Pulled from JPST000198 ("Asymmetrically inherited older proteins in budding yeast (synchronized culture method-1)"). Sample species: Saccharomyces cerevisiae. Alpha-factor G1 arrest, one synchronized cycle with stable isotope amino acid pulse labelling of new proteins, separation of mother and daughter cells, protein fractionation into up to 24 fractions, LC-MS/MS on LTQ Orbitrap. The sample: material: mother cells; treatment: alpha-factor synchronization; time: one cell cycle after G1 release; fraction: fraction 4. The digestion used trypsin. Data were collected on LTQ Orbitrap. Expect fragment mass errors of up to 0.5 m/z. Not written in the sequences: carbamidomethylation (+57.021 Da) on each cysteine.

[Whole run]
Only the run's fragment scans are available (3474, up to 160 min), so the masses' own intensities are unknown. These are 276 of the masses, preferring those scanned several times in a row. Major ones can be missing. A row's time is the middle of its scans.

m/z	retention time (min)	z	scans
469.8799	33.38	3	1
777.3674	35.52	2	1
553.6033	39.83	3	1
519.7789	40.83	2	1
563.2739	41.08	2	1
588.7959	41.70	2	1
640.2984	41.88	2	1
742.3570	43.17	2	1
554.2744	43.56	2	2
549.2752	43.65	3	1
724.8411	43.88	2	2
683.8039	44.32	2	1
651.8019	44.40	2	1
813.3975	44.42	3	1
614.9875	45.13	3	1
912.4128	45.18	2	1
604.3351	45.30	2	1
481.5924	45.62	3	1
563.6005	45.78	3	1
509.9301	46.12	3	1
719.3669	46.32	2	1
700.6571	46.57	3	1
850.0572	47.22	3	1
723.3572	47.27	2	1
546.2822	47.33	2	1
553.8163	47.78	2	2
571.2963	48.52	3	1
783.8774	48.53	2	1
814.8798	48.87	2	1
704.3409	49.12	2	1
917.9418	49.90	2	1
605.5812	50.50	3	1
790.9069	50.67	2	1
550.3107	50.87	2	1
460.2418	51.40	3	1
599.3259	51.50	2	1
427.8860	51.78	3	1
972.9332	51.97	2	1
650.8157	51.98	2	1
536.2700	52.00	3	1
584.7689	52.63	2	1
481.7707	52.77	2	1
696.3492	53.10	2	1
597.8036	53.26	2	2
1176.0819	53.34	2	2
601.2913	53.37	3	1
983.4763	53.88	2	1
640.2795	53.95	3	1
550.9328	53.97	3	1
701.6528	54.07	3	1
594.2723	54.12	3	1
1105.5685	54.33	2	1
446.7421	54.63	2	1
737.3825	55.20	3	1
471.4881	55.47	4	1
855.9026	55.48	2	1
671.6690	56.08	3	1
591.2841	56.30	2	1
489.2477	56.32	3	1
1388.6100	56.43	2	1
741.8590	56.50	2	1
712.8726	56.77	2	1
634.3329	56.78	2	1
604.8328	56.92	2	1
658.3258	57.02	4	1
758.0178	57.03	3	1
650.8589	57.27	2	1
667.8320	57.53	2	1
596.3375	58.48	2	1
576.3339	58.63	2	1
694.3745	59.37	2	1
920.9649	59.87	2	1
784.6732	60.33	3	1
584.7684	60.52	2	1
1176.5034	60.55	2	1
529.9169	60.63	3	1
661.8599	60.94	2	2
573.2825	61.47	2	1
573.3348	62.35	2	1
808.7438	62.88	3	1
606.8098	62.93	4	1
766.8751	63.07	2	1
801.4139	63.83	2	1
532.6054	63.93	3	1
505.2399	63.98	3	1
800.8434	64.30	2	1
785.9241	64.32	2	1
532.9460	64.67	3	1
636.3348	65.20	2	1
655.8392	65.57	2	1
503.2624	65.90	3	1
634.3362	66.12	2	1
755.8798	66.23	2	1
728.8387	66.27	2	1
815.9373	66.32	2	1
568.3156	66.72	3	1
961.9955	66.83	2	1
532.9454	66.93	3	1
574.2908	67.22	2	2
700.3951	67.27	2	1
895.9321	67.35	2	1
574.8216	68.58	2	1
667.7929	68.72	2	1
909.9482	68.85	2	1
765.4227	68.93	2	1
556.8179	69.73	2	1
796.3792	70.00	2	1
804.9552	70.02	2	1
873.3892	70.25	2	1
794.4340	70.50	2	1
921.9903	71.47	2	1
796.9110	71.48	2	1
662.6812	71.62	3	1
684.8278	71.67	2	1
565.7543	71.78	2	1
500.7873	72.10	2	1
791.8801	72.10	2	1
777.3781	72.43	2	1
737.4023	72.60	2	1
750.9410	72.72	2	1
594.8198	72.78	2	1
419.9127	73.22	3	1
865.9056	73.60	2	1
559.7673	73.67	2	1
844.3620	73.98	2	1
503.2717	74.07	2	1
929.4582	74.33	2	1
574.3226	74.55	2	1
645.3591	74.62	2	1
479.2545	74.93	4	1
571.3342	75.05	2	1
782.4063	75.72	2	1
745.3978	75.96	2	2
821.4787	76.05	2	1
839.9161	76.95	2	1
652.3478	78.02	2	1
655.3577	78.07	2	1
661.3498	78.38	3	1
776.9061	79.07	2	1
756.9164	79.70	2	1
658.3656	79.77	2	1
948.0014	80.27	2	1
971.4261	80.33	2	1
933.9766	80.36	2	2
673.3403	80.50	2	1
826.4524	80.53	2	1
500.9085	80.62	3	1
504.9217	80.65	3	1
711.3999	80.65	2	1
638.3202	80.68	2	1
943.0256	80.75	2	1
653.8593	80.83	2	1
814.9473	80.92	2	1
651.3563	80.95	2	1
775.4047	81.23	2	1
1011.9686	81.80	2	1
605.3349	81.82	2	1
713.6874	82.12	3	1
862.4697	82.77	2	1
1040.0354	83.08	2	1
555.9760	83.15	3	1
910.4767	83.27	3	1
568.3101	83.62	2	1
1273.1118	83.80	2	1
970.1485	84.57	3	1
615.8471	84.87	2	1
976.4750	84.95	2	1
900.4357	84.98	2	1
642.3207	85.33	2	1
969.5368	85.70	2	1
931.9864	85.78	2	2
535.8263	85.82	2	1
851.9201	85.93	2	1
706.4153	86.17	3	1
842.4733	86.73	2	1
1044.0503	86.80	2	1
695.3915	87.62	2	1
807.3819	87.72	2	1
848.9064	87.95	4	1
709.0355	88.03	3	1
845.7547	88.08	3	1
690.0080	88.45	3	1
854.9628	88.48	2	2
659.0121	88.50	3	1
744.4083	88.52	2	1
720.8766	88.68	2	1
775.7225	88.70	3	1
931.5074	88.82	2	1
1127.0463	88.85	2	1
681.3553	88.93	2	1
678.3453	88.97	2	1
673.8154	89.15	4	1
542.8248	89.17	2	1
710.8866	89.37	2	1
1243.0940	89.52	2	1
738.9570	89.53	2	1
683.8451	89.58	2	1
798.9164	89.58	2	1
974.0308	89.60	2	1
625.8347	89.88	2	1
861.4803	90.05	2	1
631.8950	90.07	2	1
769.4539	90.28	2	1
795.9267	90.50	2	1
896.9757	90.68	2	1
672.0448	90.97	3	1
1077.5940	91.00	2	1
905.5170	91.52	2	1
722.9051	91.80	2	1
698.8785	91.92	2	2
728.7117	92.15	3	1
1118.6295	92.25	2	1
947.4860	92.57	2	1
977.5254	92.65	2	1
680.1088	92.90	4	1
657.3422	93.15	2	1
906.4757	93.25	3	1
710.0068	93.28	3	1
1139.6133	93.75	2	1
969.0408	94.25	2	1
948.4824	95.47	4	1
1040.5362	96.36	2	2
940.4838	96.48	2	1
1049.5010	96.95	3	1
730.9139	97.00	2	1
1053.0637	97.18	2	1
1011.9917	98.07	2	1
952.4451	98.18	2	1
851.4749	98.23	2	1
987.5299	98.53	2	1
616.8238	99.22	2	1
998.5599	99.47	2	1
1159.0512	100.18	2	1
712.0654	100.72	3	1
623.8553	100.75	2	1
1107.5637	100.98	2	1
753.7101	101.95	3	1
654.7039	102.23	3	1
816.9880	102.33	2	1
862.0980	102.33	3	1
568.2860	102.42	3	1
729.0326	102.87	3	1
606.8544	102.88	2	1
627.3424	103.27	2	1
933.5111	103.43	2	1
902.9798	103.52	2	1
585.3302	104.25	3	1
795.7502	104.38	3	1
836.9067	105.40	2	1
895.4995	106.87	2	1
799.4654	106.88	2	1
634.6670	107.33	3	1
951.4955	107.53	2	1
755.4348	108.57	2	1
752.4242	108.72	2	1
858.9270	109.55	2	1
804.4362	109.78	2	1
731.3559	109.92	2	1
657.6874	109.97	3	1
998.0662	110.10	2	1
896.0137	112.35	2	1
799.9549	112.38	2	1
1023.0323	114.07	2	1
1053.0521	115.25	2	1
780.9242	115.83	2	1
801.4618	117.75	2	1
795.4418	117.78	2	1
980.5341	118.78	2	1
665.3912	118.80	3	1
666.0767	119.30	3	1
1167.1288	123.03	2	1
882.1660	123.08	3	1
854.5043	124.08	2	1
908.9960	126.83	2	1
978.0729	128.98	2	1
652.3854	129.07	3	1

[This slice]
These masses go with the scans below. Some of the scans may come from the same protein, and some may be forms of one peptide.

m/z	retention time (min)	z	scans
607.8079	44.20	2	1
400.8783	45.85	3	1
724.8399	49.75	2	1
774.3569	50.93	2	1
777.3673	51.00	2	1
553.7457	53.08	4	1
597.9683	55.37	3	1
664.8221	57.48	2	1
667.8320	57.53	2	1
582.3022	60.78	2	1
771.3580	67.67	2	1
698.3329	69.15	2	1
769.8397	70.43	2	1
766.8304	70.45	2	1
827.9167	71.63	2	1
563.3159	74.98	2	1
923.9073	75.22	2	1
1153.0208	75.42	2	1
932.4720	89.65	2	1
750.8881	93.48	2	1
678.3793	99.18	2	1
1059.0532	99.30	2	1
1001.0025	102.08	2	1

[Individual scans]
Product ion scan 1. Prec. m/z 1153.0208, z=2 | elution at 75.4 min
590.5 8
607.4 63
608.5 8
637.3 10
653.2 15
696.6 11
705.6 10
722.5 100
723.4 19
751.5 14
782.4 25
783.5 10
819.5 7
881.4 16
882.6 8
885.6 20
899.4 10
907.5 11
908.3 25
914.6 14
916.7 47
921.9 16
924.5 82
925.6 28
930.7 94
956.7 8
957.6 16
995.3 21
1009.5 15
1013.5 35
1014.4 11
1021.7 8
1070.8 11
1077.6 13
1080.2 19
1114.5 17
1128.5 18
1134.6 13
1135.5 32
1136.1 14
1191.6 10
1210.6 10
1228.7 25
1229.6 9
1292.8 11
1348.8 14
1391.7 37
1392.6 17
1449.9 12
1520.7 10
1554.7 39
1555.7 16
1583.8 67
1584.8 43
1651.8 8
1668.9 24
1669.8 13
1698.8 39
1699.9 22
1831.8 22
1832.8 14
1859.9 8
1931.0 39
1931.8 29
Peptide: RATYDDYQTNYYNYVIDK (0.99)
Protein: Glucose-signaling factor 2 (GSF2, Q04697)
Assigned peaks: y5 (637.3); y6 +N (751.5); y7 +Y (914.6); y8 +Y (1077.6); y9 +N (1191.6); y10 +T (1292.8); y12 +YQ (1583.8); y13 +D (1698.8); b5 (607.4); b6 +D (722.5); b7 +Y (885.6); b8 +Q (1013.5); b9 +T (1114.5); b10 +N (1228.7); b11 +Y (1391.7); b11++ (696.6); b12 +Y (1554.7); b13 +N (1668.9); b14 +Y (1831.8); b14++ (916.7); b15 +V (1931.0); b17++ +ID (1080.2); b5-NH3 (590.5); b10-H2O (1210.6); b13-NH3 (1651.8); y14++ or b14-H2O++ (907.5); b5 13C (608.5); b6 13C (723.4); b8 13C (1014.4); b10 13C (1229.6); b11 13C (1392.6); b12 13C (1555.7); y12 13C (1584.8); b13 13C (1669.8); y13 13C (1699.9); b14 13C (1832.8); b15 13C (1931.8)

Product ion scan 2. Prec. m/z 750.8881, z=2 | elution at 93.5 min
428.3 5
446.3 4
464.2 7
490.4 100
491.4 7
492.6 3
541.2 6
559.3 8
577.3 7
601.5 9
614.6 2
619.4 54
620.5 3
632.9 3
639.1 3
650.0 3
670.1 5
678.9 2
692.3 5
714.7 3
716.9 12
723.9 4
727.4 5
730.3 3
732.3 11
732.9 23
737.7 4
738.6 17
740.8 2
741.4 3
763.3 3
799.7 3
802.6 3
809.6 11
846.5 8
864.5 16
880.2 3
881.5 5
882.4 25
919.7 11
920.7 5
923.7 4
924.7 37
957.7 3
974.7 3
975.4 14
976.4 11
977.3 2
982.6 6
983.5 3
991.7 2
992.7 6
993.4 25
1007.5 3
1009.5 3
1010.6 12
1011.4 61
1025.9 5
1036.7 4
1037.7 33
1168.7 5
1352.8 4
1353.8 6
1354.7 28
Peptide: GSSTMIDALEPFVK[Label:13C(6)] (0.75) / something unlisted (0.25)
Protein: Dihydroxyacetone kinase 1 (DAK1, P54838), if the peptide is right
Assigned peaks: y6 (738.6); y7 +A (809.6); y8 +D (924.7); y9 +I (1037.7); y10 +M (1168.7); y12++ +ST (678.9); b5 (464.2); b6 +I (577.3); b7 +D (692.3); b5-H2O (446.3); b6-H2O (559.3)

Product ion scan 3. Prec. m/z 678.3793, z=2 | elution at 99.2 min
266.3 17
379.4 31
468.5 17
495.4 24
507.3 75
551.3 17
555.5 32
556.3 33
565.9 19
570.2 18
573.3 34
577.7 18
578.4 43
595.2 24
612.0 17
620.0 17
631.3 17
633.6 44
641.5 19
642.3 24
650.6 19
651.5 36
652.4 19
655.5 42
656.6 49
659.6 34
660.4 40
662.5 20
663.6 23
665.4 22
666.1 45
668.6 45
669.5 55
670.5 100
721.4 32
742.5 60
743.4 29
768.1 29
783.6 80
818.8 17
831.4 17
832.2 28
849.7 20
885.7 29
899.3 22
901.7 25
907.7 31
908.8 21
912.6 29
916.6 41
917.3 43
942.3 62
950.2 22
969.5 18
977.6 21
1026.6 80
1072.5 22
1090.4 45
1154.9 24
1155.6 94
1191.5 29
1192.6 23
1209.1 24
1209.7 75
Peptide: SIENEIYQILK[Label:13C(6)] (0.99)
Protein: Kinetochore protein NDC80 (NDC80, P40460)
Assigned peaks: y2 +LK[Label:13C(6)] (266.3); y3 +I (379.4); y4 +Q (507.3); y5 +Y (670.5); y6 +I (783.6); y7 +E (912.6); y8 +N (1026.6); y9 +E (1155.6); y9++ (578.4); b5 (573.3); b8 +IYQ (977.6); b9 +I (1090.4); b7-H2O (831.4); b9-H2O (1072.5); precursor-H2O++ (669.5)

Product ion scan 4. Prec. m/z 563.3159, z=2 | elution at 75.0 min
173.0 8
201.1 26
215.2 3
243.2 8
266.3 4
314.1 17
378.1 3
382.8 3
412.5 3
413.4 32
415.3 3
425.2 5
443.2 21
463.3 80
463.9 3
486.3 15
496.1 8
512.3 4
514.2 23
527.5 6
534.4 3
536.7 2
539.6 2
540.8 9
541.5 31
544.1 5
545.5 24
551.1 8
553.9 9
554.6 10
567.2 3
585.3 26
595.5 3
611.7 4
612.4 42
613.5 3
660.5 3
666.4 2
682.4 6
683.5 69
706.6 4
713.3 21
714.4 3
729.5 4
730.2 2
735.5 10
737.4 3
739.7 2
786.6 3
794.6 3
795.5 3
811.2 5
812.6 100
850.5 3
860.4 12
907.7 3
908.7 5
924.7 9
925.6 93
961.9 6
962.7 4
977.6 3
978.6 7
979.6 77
Peptide: no reliable match

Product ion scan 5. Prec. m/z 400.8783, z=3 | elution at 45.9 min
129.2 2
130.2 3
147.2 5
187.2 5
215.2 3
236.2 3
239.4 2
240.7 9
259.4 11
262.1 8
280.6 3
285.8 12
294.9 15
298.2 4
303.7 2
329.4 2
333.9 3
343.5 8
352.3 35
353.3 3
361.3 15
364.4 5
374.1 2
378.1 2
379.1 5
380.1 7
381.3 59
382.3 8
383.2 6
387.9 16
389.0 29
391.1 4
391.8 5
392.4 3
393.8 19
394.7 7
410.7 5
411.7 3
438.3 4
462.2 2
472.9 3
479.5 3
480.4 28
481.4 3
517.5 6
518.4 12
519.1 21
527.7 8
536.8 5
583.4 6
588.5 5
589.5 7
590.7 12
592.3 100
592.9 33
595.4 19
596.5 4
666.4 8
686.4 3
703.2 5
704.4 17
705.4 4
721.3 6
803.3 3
Peptide: not identified

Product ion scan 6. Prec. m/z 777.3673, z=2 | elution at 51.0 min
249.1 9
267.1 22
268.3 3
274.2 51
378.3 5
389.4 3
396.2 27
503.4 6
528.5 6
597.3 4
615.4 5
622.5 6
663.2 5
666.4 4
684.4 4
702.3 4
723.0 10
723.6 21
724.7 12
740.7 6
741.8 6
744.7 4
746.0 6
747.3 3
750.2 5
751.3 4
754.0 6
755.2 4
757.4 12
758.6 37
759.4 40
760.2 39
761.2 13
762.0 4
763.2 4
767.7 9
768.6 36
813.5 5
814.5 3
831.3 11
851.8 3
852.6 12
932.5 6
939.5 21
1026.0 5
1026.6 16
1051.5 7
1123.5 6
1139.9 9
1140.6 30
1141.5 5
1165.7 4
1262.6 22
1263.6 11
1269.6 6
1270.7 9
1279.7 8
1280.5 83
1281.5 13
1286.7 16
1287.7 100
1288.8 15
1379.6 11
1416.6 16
Peptide: HEFNSSETLNDVR[Label:13C(6)] (0.99)
Protein: UBX domain-containing protein 7 (UBX7, P38349)
Assigned peaks: y5 (622.5); y6 +T (723.6); y7 +E (852.6); y8 +S (939.5); y9 +S (1026.6); y10 +N (1140.6); y11 +F (1287.7); y12 +E (1416.6); b2 +HE (267.1); b4 +FN (528.5); b5 +S (615.4); b6 +S (702.3); b7 +E (831.3); b8 +T (932.5); y3-NH3 (378.3); y10-NH3 (1123.5); y11-H2O (1269.6); y11-NH3 (1270.7); b2-H2O (249.1); b3-H2O (396.2); b5-H2O (597.3); b6-H2O (684.4); b7-H2O (813.5); precursor-H2O++ (768.6); y6 13C (724.7); y11 13C (1288.8)

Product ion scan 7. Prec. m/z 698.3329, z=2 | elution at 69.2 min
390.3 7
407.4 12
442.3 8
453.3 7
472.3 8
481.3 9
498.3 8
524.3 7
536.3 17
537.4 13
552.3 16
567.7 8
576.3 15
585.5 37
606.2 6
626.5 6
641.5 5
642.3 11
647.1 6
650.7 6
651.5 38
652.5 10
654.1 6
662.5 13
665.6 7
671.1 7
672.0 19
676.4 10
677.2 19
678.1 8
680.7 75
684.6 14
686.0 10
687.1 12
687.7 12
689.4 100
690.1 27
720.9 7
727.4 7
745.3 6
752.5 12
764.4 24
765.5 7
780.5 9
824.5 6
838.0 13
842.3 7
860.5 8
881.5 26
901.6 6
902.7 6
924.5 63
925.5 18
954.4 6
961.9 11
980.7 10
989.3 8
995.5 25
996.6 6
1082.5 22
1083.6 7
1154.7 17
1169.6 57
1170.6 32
Peptide: LLSSACIDETMR (0.99)
Protein: SWI5-dependent HO expression protein 4 (SHE4, P51534)
Assigned peaks: y3 +TMR (407.4); y4 +E (536.3); y5 +D (651.5); y6 +I (764.4); y7 +C (924.5); y8 +A (995.5); y8++ (498.3); y9 +S (1082.5); y10 +S (1169.6); y10++ (585.5); b5 (472.3); b7 +CI (745.3); b8 +D (860.5); y3-NH3 (390.3); b7-H2O (727.4); precursor-H2O++ (689.4); y5 13C (652.5); y6 13C (765.5); y7 13C (925.5); y8 13C (996.6); y9 13C (1083.6); y10 13C (1170.6)

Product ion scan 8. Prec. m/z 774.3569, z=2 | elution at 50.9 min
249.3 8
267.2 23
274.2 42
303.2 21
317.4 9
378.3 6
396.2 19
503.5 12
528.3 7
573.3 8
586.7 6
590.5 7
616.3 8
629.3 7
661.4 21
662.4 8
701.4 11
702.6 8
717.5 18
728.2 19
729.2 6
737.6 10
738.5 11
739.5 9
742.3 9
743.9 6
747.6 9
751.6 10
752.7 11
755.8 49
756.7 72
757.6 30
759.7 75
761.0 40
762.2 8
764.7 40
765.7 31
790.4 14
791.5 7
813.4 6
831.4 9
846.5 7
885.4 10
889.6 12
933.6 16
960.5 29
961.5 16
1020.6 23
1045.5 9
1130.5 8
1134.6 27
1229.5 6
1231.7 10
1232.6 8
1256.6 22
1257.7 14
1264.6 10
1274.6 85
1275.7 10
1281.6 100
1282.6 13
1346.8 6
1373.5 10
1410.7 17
Against scan 6, this peptide measures about 6.02 Da lighter. Shared peaks include scan 6's b2, b4 and b7. Moved by the same mass: that scan's y5 to 616.3, y6 to 717.5, y7 to 846.5, y8 to 933.6, y9 to 1020.6.
Peptide: HEFNSSETLNDVR (0.99)
Protein: UBX domain-containing protein 7 (UBX7, P38349)
Assigned peaks: y2 +VR (274.2); y4 +ND (503.5); y5 +L (616.3); y6 +T (717.5); y7 +E (846.5); y8 +S (933.6); y9 +S (1020.6); y10 +N (1134.6); y11 +F (1281.6); y12 +E (1410.7); b2 +HE (267.2); b4 +FN (528.3); b7 +SSE (831.4); b9 +TL (1045.5); b11 +ND (1274.6); b12 +V (1373.5); y11-NH3 (1264.6); b2-H2O (249.3); b3-H2O (396.2); b7-H2O (813.4); b11-H2O (1256.6); b11-H2O 13C (1257.7); b11 13C (1275.7); y11 13C (1282.6)

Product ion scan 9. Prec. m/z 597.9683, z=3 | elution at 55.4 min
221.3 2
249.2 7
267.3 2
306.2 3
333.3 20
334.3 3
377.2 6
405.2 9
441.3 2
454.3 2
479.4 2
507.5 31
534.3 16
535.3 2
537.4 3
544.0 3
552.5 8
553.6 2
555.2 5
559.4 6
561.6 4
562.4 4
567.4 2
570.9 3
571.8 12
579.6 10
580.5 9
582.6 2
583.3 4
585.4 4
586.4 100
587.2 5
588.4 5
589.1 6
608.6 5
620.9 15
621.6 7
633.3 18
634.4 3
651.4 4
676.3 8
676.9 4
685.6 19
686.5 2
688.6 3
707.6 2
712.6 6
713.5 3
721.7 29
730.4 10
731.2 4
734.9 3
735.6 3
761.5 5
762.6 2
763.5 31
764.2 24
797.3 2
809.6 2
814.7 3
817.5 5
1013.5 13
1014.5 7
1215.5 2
Peptide: EHGVEVKPVEEPEWK (0.99)
Protein: Inositol hexakisphosphate and diphosphoinositol-pentakisphosphate kinase (VIP1, Q06685)
Assigned peaks: y2 +WK (333.3); y4 +PE (559.4); y5 +E (688.6); y6 +E (817.5); y8 +PV (1013.5); y8++ (507.5); y9++ +K (571.8); y10++ +V (620.9); y11++ +E (685.6); y12++ +V (734.9); y13++ +G (763.5); b2 +EH (267.3); b5 +GVE (552.5); b6 +V (651.4); b13++ (730.4); b2-H2O (249.2); b3-H2O (306.2); b4-H2O (405.2); b5-H2O (534.3); b6-H2O (633.3); b13-H2O++ (721.7); b5-H2O 13C (535.3); b5 13C (553.6); b6-H2O 13C (634.4); y8 13C (1014.5)

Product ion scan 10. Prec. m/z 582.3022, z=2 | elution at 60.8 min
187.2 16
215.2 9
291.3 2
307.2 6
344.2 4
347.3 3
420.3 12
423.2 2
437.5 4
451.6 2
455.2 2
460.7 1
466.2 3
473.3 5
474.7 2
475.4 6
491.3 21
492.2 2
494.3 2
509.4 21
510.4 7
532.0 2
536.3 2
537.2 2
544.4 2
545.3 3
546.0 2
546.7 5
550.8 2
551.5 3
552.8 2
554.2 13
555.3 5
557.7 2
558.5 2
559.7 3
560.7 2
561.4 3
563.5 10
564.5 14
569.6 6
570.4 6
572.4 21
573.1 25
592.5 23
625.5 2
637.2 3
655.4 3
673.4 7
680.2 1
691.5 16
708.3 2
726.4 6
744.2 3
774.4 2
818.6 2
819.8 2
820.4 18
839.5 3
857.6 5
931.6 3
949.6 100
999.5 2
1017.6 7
Peptide: TIEEVTALCK (0.99)
Protein: Phosphoribomutase (PRM15, Q03262)
Assigned peaks: y2 +CK (307.2); y3 +L (420.3); y4 +A (491.3); y5 +T (592.5); y6 +V (691.5); y7 +E (820.4); y8 +E (949.6); y8++ (475.4); b2 +TI (215.2); b3 +E (344.2); b5 +EV (572.4); b8 +TAL (857.6); b9 +C (1017.6); y8-H2O (931.6); b5-H2O (554.2); b6-H2O (655.4); b7-H2O (726.4); b8-H2O (839.5); b9-H2O (999.5); a2 (187.2); y4 13C (492.2); b5-H2O 13C (555.3)

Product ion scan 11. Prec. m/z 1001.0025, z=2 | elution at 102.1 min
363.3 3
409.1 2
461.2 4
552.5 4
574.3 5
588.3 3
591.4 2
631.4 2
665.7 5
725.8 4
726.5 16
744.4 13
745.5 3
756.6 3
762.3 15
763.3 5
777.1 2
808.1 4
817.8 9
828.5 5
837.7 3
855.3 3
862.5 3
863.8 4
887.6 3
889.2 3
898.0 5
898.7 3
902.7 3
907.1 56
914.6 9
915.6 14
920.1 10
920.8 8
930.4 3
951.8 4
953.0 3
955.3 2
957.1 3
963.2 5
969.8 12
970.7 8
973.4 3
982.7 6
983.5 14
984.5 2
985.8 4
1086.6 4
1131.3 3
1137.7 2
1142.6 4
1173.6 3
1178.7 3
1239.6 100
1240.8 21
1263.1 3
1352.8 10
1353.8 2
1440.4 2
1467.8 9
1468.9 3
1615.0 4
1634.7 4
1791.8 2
Peptide: TSPTFDIPNISYIEFTR (0.99)
Protein: Homeostatic regulator of DAG (CRM2, Q12275)
Assigned peaks: y4 (552.5); y6 +YI (828.5); y7 +S (915.6); y9 +NI (1142.6); y10 +P (1239.6); y11 +I (1352.8); y12 +D (1467.8); y13 +F (1615.0); y13++ (808.1); y15++ +PT (907.1); b7 (762.3); b9 +PN (973.4); b10 +I (1086.6); b11 +S (1173.6); b6-H2O (631.4); b7-H2O (744.4); b7-H2O 13C (745.5); b7 13C (763.3); y11 13C (1353.8); y12 13C (1468.9)

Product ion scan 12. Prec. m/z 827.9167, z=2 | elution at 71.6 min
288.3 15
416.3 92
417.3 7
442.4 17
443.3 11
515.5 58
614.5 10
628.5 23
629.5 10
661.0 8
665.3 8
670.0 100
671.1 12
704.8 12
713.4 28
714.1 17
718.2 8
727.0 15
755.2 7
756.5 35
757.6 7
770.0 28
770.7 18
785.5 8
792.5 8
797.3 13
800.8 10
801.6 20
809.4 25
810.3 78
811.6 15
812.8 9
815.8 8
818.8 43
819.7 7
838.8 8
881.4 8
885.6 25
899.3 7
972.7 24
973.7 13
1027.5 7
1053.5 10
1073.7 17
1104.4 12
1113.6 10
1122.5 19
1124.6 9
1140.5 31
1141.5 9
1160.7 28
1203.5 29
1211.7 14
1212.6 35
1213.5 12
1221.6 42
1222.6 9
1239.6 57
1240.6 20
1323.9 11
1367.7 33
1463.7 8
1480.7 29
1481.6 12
Peptide: TTEYSTSEQLVQLR (0.99)
Protein: SAGA complex/NuA4 acetyltransferase complex subunit TRA1 (TRA1, P38811)
Assigned peaks: y2 +LR (288.3); y3 +Q (416.3); y4 +V (515.5); y5 +L (628.5); y6 +Q (756.5); y7 +E (885.6); y8 +S (972.7); y9 +T (1073.7); y10 +S (1160.7); y11 +Y (1323.9); y12++ +E (727.0); b8 (899.3); b9 +Q (1027.5); b10 +L (1140.5); b11 +V (1239.6); b12 +Q (1367.7); b13 +L (1480.7); y12-H2O++ (718.2); b6-H2O (665.3); b8-H2O (881.4); b10-H2O (1122.5); b11-H2O (1221.6); b13-NH3 (1463.7); precursor-H2O++ (818.8); y3 13C (417.3); y5 13C (629.5); y6 13C (757.6); y8 13C (973.7); b10 13C (1141.5); b11 13C (1240.6); b13 13C (1481.6)

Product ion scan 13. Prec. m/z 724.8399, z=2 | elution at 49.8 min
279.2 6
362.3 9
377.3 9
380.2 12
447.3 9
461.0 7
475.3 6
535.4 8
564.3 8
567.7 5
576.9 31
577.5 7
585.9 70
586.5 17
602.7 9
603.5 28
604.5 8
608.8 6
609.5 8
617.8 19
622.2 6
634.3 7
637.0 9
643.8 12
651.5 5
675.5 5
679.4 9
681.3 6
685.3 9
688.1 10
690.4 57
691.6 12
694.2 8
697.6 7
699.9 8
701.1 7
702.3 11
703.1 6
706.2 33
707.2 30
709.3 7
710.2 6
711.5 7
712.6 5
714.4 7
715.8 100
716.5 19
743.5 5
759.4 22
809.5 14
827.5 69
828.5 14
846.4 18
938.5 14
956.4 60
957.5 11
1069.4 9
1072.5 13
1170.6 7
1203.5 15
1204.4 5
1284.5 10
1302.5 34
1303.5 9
Peptide: YDTIEHSPEMVK (0.99)
Protein: Zinc-regulated GTPase metalloprotein activator 1 (ZNG1, P53729)
Assigned peaks: y3 +MVK (377.3); y5 +PE (603.5); y6 +S (690.4); y7 +H (827.5); y8 +E (956.4); y9 +I (1069.4); y9++ (535.4); y10 +T (1170.6); y10++ (585.9); b2 +YD (279.2); b3 +T (380.2); b5 +IE (622.2); b6 +H (759.4); b7 +S (846.4); b9 +PE (1072.5); b10 +M (1203.5); b11 +V (1302.5); y7-H2O (809.5); y8-H2O (938.5); y10-H2O++ (576.9); b3-H2O (362.3); b4-H2O (475.3); b11-H2O (1284.5); precursor-H2O++ (715.8); y5 13C (604.5); y6 13C (691.6); y7 13C (828.5); y8 13C (957.5); b10 13C (1204.4); b11 13C (1303.5)

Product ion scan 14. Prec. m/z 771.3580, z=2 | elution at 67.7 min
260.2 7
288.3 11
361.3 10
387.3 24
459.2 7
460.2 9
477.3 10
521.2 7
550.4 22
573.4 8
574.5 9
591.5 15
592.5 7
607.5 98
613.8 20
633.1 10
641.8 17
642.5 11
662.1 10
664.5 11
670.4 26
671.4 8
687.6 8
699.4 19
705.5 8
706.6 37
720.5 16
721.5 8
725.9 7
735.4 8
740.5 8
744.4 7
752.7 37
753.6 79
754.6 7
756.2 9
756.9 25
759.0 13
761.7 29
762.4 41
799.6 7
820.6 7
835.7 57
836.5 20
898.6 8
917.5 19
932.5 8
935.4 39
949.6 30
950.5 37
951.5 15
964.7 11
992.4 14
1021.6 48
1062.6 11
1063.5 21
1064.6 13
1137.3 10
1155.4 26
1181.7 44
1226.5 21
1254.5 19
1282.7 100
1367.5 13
Peptide: CVTCGEEVGYVIR (0.99)
Protein: Putative ATP-dependent RNA helicase YLR419W (YLR419W, Q06698)
Assigned peaks: y2 +IR (288.3); y3 +V (387.3); y4 +Y (550.4); y5 +G (607.5); y6 +V (706.6); y7 +E (835.7); y8 +E (964.7); y9 +G (1021.6); y10 +C (1181.7); y10++ (591.5); y11 +T (1282.7); b2 +CV (260.2); b3 +T (361.3); b4 +C (521.2); b8 (935.4); b9 +G (992.4); b10 +Y (1155.4); b11 +V (1254.5); b8-H2O (917.5); precursor-H2O++ (762.4)

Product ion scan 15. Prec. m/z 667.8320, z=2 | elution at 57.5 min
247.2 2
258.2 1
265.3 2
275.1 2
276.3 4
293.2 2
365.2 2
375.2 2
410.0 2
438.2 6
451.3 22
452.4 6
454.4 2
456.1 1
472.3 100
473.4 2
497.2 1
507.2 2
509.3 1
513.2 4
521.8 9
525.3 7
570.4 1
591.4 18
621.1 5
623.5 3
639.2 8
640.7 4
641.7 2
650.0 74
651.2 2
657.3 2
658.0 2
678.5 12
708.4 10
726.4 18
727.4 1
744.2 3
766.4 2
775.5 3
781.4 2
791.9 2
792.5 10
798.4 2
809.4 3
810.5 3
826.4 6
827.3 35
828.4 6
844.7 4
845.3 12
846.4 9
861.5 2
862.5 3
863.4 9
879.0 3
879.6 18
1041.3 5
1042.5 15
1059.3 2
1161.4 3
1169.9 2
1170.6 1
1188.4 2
Peptide: EYYSNSLPVEK[Label:13C(6)] (0.99)
Protein: Ribonucleoside-diphosphate reductase small chain 2 (RNR4, P49723)
Assigned peaks: y5 (591.4); y6 +S (678.5); y7 +N (792.5); y8 +S (879.6); y9 +Y (1042.5); y9++ (521.8); b2 +EY (293.2); b5 +YSN (657.3); b6 +S (744.2); y7-NH3 (775.5); y8-H2O (861.5); y8-NH3 (862.5); b2-H2O (275.1); b3-H2O (438.2); b4-H2O (525.3); b6-H2O (726.4); b6-H2O 13C (727.4)

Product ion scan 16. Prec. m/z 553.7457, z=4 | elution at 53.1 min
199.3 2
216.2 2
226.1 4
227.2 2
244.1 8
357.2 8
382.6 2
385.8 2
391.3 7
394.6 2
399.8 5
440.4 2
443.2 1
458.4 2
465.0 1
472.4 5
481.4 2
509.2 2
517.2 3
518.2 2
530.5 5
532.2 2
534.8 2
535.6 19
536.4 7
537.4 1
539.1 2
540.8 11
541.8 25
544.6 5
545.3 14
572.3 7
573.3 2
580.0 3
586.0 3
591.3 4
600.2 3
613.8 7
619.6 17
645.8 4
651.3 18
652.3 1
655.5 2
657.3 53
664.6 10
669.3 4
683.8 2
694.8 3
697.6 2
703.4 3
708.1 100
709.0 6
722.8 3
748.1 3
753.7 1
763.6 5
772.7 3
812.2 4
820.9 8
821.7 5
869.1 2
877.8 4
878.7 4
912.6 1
Peptide: NEITNPESEEPCHLHYDK (0.99)
Protein: S-methyl-5'-thioadenosine phosphorylase (MEU1, Q07938)
Assigned peaks: y8++ (535.6); y10++ +EE (664.6); y11++ +S (708.1); y13++ +PE (820.9); y15+++ +TN (619.6); y16+++ +I (657.3); b2 +NE (244.1); b3 +I (357.2); b6 +TNP (669.3); y4-NH3 (545.3); y13-H2O+++ (541.8); b2-H2O (226.1)

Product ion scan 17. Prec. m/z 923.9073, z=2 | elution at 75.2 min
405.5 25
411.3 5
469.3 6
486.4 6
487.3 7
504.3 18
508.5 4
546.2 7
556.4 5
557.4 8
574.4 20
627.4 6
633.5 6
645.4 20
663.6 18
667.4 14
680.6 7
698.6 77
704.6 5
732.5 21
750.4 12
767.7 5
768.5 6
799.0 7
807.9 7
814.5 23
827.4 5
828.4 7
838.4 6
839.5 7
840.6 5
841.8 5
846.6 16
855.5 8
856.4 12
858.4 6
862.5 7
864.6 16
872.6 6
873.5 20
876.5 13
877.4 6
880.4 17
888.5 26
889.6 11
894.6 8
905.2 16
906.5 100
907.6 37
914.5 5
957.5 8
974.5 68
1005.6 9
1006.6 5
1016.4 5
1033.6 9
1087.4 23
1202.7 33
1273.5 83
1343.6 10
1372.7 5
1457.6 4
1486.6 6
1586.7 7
Peptide: MTQNVADICFYNENK (0.99)
Protein: ADP-ribosylation factor guanine nucleotide-exchange factor SEC7 (SEC7, P11075)
Assigned peaks: y4 (504.3); y5 +Y (667.4); y6 +F (814.5); y7 +C (974.5); y8 +I (1087.4); y9 +D (1202.7); y10 +A (1273.5); y11 +V (1372.7); y13++ +QN (807.9); y14++ +T (858.4); b5 (574.4); b6 +A (645.4); b8 +DI (873.5); b9 +C (1033.6); b11 +FY (1343.6); b12 +N (1457.6); b13 +E (1586.7); y4-H2O (486.4); y4-NH3 (487.3); y7-NH3 (957.5); b5-H2O (556.4); b5-NH3 (557.4); b6-H2O (627.4); b8-H2O (855.5); b8-NH3 (856.4); b9-NH3 (1016.4); a7 (732.5); a9 (1005.6)

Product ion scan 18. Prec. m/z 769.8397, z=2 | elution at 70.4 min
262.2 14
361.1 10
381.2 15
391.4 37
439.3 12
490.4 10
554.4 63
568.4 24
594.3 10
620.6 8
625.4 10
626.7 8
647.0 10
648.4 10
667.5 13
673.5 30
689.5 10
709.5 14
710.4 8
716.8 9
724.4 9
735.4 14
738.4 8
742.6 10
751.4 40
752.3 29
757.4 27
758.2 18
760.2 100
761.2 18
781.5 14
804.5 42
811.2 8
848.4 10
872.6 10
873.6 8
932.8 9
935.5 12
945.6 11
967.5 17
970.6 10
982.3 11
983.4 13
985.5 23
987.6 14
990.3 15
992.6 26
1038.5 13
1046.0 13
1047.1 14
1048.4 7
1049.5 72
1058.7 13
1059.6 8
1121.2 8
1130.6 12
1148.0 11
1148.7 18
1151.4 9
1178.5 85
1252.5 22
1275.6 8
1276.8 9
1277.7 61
Peptide: TCVEGGMMLYSER[Label:13C(6)] (0.99)
Protein: Vesicular-fusion protein SEC18 (SEC18, P18759)
Assigned peaks: y5 (673.5); y6 +M (804.5); y7 +M (935.5); y8 +G (992.6); y9 +G (1049.5); y10 +E (1178.5); y11 +V (1277.7); b2 +TC (262.2); b3 +V (361.1); b4 +E (490.4); b7 +GGM (735.4); b8-H2O (848.4)

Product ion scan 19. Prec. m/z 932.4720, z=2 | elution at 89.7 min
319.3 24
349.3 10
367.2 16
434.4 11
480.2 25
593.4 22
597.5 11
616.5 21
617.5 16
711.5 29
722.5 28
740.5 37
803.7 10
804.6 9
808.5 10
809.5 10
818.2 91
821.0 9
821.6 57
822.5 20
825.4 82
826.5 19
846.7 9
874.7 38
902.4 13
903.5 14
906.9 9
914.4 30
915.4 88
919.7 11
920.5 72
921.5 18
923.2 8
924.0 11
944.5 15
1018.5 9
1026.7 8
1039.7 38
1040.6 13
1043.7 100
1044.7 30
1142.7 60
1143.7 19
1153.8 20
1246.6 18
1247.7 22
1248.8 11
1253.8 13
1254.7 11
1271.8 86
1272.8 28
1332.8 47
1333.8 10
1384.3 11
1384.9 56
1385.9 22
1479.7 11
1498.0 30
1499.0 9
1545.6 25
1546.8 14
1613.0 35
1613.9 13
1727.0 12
Peptide: HNDIIEVVLNNYDSGR[Label:13C(6)] (0.90)
Protein: Iron transport multicopper oxidase FET5 (FET5, P43561)
Assigned peaks: y8 (944.5); y9 +V (1043.7); y10 +V (1142.7); y11 +E (1271.8); y12 +I (1384.9); y13 +I (1498.0); y14 +D (1613.0); y15 +N (1727.0); b3 +HND (367.2); b4 +I (480.2); b5 +I (593.4); b6 +E (722.5); b7 +V (821.6); b8 +V (920.5); y11-H2O (1253.8); b3-H2O (349.3); b7-H2O (803.7); b8-NH3 (903.5); precursor-H2O++ (923.2); b7 13C (822.5); b8 13C (921.5); y9 13C (1044.7); y10 13C (1143.7); y11-H2O 13C (1254.7); y11 13C (1272.8); y12 13C (1385.9); y13 13C (1499.0); y14 13C (1613.9)

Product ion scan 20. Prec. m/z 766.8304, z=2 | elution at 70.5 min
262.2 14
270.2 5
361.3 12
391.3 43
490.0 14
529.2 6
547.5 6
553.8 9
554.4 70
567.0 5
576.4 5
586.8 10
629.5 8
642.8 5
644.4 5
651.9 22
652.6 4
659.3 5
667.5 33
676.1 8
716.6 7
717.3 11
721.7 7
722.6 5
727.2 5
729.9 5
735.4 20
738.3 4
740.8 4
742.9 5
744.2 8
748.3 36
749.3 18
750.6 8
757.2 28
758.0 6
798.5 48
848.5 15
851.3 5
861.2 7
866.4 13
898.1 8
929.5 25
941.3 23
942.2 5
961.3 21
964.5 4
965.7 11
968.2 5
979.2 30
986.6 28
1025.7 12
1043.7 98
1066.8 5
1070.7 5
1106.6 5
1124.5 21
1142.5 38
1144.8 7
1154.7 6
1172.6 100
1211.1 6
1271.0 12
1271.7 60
Compared with scan 18, the neutral mass is about 6.02 Da lighter. Recurring here: scan 18's b2, b3 and b7. Shifted by that mass: that scan's y5 to 667.5, y6 to 798.5, y7 to 929.5, y8 to 986.6, y9 to 1043.7.
Peptide: TCVEGGMMLYSER (0.99)
Protein: Vesicular-fusion protein SEC18 (SEC18, P18759)
Assigned peaks: y3 +SER (391.3); y4 +Y (554.4); y5 +L (667.5); y6 +M (798.5); y7 +M (929.5); y8 +G (986.6); y9 +G (1043.7); y10 +E (1172.6); y10++ (586.8); y11 +V (1271.7); y12++ +C (716.6); b2 +TC (262.2); b3 +V (361.3); b7 (735.4); b8 +M (866.4); b10 +LY (1142.5); b7-H2O (717.3); b8-H2O (848.5); b10-H2O (1124.5)

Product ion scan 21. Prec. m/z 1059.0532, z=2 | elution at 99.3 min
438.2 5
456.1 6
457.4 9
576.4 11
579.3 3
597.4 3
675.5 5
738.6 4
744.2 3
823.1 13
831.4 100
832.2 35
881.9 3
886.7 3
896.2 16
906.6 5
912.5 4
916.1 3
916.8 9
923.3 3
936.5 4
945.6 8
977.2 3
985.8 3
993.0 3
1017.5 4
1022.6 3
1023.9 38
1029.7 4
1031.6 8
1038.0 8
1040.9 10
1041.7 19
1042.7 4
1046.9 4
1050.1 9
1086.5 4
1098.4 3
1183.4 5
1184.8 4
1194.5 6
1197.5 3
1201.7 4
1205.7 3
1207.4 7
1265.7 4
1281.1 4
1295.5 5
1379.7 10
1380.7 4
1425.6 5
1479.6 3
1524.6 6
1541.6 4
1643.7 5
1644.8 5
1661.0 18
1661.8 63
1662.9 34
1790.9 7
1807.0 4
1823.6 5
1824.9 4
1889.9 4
Peptide: QVVEPGQNAYDQIVLYFK[Label:13C(6)] (0.99)
Protein: Dephospho-CoA kinase CAB5 (CAB5, Q03941)
Assigned peaks: y4 (576.4); y5 +V (675.5); y8 +DQI (1031.6); y9 +Y (1194.5); y10 +A (1265.7); y11 +N (1379.7); y14 +PGQ (1661.8); y14++ (831.4); y15 +E (1790.9); y15++ (896.2); y16 +V (1889.9); y16++ (945.6); b4 (456.1); b9 (923.3); b10 +Y (1086.5); b14 (1541.6); y16-H2O++ (936.5); b4-H2O (438.2); b9-NH3 (906.6); b11-H2O (1183.4); b13-NH3 (1425.6); b14-NH3 (1524.6); precursor-H2O++ (1050.1); y11 13C (1380.7); y14 13C (1662.9)

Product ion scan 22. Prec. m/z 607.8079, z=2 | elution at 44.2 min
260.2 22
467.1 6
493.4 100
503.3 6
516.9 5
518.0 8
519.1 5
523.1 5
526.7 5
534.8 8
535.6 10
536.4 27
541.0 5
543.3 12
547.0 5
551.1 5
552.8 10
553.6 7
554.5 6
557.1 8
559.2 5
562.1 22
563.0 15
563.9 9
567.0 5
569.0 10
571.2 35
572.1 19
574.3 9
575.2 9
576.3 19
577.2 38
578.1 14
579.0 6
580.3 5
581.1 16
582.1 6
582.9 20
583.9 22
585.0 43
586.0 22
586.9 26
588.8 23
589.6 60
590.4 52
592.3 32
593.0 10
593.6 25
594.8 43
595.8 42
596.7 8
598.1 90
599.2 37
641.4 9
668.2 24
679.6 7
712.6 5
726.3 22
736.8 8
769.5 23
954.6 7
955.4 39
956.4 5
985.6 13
Peptide: M[Oxidation]LEEAIDHLK (0.85) / MLEEAIDH[Oxidation]LK (0.05)
Too few site-determining ions to place the modification firmly.
Protein: Protein MLP2 (MLP2, P40457)
Assigned peaks for the leading candidate: y2 +LK (260.2); y8 (954.6); b5 (590.4); b8 +IDH (955.4); b8 13C (956.4)

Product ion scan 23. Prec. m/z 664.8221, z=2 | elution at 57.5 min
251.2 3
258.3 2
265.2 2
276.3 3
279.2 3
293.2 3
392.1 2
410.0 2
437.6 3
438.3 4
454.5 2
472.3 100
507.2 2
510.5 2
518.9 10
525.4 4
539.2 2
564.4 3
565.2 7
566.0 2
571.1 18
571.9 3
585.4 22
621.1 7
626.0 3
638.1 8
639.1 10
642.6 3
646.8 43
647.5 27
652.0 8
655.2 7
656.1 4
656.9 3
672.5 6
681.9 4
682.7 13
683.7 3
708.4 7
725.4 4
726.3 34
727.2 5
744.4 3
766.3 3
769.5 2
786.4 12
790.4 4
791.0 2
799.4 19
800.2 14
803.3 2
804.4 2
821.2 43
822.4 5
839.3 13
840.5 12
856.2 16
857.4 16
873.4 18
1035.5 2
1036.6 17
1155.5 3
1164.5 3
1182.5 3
Relative to scan 15, the neutral mass is about 6.02 Da lighter. Recurring here: scan 15's b6. Moved by the same mass: scan 15's y5 to 585.4, y6 to 672.5, y7 to 786.4, y8 to 873.4, y9 to 1036.6.
Peptide: EYYSNSLPVEK (0.99)
Protein: Ribonucleoside-diphosphate reductase small chain 2 (RNR4, P49723)
Assigned peaks: y2 +EK (276.3); y4 +PV (472.3); y5 +L (585.4); y6 +S (672.5); y7 +N (786.4); y8 +S (873.4); y9 +Y (1036.6); y9++ (518.9); b6 (744.4); y2-H2O (258.3); y7-NH3 (769.5); b3-H2O (438.3); b6-H2O (726.3); b7-H2O (839.3); b9-H2O (1035.5); b10-H2O (1164.5); a2 (265.2)

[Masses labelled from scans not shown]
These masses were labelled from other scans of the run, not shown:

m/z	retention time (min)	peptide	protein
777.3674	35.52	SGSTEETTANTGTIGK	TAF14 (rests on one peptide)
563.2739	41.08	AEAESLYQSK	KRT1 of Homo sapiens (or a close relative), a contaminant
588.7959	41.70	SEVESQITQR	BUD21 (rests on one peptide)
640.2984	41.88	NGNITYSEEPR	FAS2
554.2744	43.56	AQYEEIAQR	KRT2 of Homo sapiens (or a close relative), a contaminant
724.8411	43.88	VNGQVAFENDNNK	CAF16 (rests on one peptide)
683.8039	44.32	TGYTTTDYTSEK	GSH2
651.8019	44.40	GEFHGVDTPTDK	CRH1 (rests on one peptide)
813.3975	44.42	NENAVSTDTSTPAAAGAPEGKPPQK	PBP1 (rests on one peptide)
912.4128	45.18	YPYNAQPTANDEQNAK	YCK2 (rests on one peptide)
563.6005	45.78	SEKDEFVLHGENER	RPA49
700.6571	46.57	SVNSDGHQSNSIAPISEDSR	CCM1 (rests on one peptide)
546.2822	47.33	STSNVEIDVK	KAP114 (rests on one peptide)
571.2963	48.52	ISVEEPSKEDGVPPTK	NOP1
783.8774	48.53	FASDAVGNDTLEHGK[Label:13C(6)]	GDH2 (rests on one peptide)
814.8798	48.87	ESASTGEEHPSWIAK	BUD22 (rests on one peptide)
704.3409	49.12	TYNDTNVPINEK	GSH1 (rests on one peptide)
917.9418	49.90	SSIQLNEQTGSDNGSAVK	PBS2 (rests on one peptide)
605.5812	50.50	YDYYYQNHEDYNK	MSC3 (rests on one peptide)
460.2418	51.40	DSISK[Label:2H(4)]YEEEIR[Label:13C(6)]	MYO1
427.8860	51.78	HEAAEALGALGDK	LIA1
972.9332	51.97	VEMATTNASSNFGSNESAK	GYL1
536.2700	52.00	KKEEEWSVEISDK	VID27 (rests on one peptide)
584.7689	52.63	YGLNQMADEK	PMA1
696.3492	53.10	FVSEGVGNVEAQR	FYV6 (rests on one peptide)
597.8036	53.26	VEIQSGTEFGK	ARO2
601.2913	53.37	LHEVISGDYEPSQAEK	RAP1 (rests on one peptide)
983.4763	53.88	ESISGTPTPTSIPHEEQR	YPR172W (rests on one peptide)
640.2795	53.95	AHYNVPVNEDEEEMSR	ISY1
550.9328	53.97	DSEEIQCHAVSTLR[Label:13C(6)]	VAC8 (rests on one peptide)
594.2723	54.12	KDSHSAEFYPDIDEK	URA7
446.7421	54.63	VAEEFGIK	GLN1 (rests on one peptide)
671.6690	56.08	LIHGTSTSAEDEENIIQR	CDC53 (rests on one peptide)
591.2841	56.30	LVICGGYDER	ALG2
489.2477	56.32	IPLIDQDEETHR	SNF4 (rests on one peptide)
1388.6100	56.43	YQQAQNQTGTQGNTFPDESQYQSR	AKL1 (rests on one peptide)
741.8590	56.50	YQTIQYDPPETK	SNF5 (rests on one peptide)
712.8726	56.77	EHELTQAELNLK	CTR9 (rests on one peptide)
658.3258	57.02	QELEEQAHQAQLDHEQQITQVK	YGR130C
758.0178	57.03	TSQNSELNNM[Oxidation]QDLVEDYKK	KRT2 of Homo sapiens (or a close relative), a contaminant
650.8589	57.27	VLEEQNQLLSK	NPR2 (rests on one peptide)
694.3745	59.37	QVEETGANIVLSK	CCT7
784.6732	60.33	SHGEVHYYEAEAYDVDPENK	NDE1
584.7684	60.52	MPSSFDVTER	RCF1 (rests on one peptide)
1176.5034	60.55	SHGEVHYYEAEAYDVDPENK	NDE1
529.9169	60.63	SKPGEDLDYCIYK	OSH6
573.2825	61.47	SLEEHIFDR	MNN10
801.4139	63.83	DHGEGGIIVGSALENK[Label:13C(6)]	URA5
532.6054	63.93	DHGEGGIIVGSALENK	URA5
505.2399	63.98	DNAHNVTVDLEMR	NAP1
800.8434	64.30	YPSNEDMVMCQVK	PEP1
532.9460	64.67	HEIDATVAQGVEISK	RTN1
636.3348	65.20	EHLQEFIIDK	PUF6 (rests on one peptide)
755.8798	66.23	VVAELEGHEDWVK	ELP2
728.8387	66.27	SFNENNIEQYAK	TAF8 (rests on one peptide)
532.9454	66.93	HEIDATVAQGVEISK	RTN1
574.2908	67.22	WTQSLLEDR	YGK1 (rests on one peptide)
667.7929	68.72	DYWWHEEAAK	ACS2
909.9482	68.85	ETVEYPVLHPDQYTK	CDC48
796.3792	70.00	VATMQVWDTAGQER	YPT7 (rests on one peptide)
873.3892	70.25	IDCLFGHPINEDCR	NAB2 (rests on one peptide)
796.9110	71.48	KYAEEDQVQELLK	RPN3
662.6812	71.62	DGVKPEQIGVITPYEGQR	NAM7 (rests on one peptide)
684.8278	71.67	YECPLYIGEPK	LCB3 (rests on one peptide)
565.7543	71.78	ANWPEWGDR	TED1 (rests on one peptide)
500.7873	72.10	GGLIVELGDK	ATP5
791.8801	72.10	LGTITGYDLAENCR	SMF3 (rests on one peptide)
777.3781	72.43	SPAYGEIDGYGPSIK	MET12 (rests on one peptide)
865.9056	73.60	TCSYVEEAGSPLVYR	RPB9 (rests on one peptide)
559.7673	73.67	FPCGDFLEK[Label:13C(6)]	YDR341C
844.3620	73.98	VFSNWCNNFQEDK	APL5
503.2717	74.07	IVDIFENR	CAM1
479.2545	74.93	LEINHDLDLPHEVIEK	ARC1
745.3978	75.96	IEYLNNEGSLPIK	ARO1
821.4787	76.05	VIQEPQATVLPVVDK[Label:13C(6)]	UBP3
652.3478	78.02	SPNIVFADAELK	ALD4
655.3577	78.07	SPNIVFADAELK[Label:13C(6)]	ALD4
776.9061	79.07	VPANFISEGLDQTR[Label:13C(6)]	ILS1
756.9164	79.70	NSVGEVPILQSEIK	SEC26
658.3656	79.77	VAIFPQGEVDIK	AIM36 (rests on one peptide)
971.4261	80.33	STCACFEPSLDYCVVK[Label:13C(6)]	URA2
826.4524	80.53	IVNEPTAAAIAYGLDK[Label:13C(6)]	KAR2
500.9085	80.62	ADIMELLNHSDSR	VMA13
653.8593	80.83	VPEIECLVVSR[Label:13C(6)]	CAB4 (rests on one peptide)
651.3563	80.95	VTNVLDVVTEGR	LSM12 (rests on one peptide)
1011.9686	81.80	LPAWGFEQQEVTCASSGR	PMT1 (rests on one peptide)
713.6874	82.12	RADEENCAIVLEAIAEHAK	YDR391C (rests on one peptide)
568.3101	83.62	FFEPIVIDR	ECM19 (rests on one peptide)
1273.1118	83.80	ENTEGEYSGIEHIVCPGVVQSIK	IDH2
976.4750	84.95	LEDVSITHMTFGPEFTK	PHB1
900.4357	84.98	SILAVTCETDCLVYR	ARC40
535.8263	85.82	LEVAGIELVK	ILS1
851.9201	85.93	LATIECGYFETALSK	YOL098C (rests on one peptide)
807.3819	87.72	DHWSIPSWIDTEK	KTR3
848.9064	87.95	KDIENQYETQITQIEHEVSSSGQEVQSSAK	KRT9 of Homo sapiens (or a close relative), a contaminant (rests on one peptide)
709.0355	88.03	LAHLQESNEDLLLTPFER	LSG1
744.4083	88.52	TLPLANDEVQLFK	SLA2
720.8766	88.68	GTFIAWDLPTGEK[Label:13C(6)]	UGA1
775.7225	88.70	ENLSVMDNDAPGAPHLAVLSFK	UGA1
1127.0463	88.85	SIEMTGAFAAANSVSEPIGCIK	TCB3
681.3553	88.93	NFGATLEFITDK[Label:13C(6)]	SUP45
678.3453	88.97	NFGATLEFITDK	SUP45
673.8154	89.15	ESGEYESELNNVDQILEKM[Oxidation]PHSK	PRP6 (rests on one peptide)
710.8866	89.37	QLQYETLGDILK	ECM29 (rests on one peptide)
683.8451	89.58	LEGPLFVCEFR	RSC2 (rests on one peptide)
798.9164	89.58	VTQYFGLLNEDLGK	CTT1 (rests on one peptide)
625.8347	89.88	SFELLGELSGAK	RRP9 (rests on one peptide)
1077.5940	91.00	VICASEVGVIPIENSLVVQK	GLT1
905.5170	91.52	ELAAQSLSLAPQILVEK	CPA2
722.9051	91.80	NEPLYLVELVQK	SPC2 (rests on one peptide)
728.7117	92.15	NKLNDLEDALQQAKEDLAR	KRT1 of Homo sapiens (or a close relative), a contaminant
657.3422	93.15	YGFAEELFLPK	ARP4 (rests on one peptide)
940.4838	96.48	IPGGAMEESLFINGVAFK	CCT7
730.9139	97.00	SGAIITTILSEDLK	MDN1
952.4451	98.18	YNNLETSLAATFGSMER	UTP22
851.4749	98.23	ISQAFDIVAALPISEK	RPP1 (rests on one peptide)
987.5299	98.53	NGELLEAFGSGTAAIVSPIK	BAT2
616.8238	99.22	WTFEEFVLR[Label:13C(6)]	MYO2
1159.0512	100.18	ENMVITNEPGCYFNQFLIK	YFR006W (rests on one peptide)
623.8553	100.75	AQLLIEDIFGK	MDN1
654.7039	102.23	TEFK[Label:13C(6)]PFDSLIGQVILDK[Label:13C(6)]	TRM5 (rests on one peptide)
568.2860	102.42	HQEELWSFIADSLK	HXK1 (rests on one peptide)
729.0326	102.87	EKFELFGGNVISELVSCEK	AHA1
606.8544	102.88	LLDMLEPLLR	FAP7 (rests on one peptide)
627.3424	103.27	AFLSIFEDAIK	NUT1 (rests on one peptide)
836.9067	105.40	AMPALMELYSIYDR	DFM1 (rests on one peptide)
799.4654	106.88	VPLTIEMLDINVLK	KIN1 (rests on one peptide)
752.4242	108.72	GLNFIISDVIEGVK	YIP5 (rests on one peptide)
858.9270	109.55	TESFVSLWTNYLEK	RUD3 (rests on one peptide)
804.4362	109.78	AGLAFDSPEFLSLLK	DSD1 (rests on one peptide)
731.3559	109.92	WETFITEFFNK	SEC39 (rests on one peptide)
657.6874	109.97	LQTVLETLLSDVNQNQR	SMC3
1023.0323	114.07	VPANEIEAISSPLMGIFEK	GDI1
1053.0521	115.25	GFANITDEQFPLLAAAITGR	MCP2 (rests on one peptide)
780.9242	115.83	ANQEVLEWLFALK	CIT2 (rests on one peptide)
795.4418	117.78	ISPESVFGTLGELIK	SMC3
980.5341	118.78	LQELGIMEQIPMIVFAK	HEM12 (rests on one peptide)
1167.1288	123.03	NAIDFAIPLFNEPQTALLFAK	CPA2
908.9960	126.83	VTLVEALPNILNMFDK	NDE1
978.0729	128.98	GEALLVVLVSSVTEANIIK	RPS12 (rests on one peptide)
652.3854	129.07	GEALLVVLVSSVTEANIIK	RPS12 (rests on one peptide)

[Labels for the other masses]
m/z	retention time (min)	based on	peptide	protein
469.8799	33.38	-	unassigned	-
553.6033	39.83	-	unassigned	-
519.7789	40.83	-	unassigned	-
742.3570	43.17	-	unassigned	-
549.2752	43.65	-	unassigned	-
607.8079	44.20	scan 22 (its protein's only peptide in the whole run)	M[Oxidation]LEEAIDHLK (site uncertain)	MLP2 (rests on one peptide)
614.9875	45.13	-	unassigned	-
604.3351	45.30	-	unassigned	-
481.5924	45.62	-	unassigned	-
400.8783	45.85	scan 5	unassigned	-
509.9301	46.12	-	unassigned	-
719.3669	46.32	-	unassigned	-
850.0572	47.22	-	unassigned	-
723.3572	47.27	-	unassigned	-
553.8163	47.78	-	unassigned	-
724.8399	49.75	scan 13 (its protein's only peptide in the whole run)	YDTIEHSPEMVK	ZNG1 (rests on one peptide)
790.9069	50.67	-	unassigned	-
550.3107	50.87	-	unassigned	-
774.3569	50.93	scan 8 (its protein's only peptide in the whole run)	HEFNSSETLNDVR	UBX7 (rests on one peptide)
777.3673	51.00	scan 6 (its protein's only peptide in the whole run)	HEFNSSETLNDVR[Label:13C(6)]	UBX7 (rests on one peptide)
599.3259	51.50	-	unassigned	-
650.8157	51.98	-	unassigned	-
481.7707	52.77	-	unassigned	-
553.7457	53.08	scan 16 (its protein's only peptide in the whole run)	NEITNPESEEPCHLHYDK	MEU1 (rests on one peptide)
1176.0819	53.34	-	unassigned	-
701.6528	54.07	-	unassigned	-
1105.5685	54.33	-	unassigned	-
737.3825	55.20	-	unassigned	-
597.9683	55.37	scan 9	EHGVEVKPVEEPEWK	VIP1
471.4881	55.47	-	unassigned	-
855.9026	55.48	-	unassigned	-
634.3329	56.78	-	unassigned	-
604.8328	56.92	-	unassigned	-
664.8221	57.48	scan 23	EYYSNSLPVEK	RNR4
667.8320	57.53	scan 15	EYYSNSLPVEK[Label:13C(6)]	RNR4
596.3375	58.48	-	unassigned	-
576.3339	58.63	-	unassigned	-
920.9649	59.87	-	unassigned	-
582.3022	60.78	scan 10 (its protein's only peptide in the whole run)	TIEEVTALCK	PRM15 (rests on one peptide)
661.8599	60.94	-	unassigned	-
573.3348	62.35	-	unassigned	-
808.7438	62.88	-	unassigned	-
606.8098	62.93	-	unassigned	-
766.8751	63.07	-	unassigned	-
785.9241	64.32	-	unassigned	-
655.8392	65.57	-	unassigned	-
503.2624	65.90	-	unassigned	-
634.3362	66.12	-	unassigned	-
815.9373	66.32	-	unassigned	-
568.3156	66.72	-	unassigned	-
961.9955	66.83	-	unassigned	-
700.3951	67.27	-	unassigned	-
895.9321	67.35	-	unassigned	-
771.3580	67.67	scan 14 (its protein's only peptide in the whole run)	CVTCGEEVGYVIR	YLR419W (rests on one peptide)
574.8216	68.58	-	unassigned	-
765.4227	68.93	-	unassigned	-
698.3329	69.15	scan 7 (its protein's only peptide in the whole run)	LLSSACIDETMR	SHE4 (rests on one peptide)
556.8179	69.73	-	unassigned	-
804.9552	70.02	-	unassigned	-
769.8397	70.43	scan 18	TCVEGGMMLYSER[Label:13C(6)]	SEC18
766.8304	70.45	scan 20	TCVEGGMMLYSER	SEC18
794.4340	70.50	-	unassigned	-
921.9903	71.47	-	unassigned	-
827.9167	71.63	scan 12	TTEYSTSEQLVQLR	TRA1
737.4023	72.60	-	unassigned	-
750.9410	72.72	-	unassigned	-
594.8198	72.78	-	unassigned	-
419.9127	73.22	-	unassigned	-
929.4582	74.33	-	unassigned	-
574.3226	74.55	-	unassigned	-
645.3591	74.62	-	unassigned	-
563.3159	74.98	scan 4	unassigned	-
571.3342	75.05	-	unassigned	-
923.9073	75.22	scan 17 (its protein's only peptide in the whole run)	MTQNVADICFYNENK	SEC7 (rests on one peptide)
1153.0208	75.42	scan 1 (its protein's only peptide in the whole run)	RATYDDYQTNYYNYVIDK	GSF2 (rests on one peptide)
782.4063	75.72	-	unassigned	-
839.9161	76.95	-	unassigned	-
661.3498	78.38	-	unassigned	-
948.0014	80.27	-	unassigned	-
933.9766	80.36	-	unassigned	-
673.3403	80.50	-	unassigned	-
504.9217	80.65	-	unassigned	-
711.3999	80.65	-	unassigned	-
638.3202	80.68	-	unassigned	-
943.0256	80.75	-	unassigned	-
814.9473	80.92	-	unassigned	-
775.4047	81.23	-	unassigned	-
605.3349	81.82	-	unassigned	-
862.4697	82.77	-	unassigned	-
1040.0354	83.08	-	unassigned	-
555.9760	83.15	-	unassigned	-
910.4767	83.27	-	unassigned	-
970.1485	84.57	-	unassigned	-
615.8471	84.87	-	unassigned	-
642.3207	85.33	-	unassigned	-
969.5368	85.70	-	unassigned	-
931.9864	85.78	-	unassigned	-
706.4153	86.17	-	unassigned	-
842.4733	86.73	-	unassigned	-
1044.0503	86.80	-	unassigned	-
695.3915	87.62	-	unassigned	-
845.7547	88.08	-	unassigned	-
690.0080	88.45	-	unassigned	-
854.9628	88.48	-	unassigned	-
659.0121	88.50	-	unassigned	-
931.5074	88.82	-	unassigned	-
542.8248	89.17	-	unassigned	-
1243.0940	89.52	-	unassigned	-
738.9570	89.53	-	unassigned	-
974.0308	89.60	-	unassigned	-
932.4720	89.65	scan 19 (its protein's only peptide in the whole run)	HNDIIEVVLNNYDSGR[Label:13C(6)]	FET5 (rests on one peptide)
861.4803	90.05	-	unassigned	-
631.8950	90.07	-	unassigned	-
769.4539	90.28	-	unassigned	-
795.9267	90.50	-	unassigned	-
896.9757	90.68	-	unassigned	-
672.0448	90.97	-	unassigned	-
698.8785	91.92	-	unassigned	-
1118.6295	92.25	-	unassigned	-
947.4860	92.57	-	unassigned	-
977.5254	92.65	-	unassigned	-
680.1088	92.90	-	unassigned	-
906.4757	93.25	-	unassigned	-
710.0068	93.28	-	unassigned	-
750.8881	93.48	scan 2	GSSTMIDALEPFVK[Label:13C(6)] (uncertain)	DAK1, if the peptide is right
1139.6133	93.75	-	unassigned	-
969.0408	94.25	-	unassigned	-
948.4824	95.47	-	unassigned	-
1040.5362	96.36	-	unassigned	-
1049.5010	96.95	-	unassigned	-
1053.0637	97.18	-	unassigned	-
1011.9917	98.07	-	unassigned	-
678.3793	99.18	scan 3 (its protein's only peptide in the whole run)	SIENEIYQILK[Label:13C(6)]	NDC80 (rests on one peptide)
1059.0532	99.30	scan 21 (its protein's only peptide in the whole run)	QVVEPGQNAYDQIVLYFK[Label:13C(6)]	CAB5 (rests on one peptide)
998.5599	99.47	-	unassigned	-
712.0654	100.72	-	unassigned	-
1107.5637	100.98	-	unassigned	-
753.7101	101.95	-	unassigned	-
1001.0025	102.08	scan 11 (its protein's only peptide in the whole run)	TSPTFDIPNISYIEFTR	CRM2 (rests on one peptide)
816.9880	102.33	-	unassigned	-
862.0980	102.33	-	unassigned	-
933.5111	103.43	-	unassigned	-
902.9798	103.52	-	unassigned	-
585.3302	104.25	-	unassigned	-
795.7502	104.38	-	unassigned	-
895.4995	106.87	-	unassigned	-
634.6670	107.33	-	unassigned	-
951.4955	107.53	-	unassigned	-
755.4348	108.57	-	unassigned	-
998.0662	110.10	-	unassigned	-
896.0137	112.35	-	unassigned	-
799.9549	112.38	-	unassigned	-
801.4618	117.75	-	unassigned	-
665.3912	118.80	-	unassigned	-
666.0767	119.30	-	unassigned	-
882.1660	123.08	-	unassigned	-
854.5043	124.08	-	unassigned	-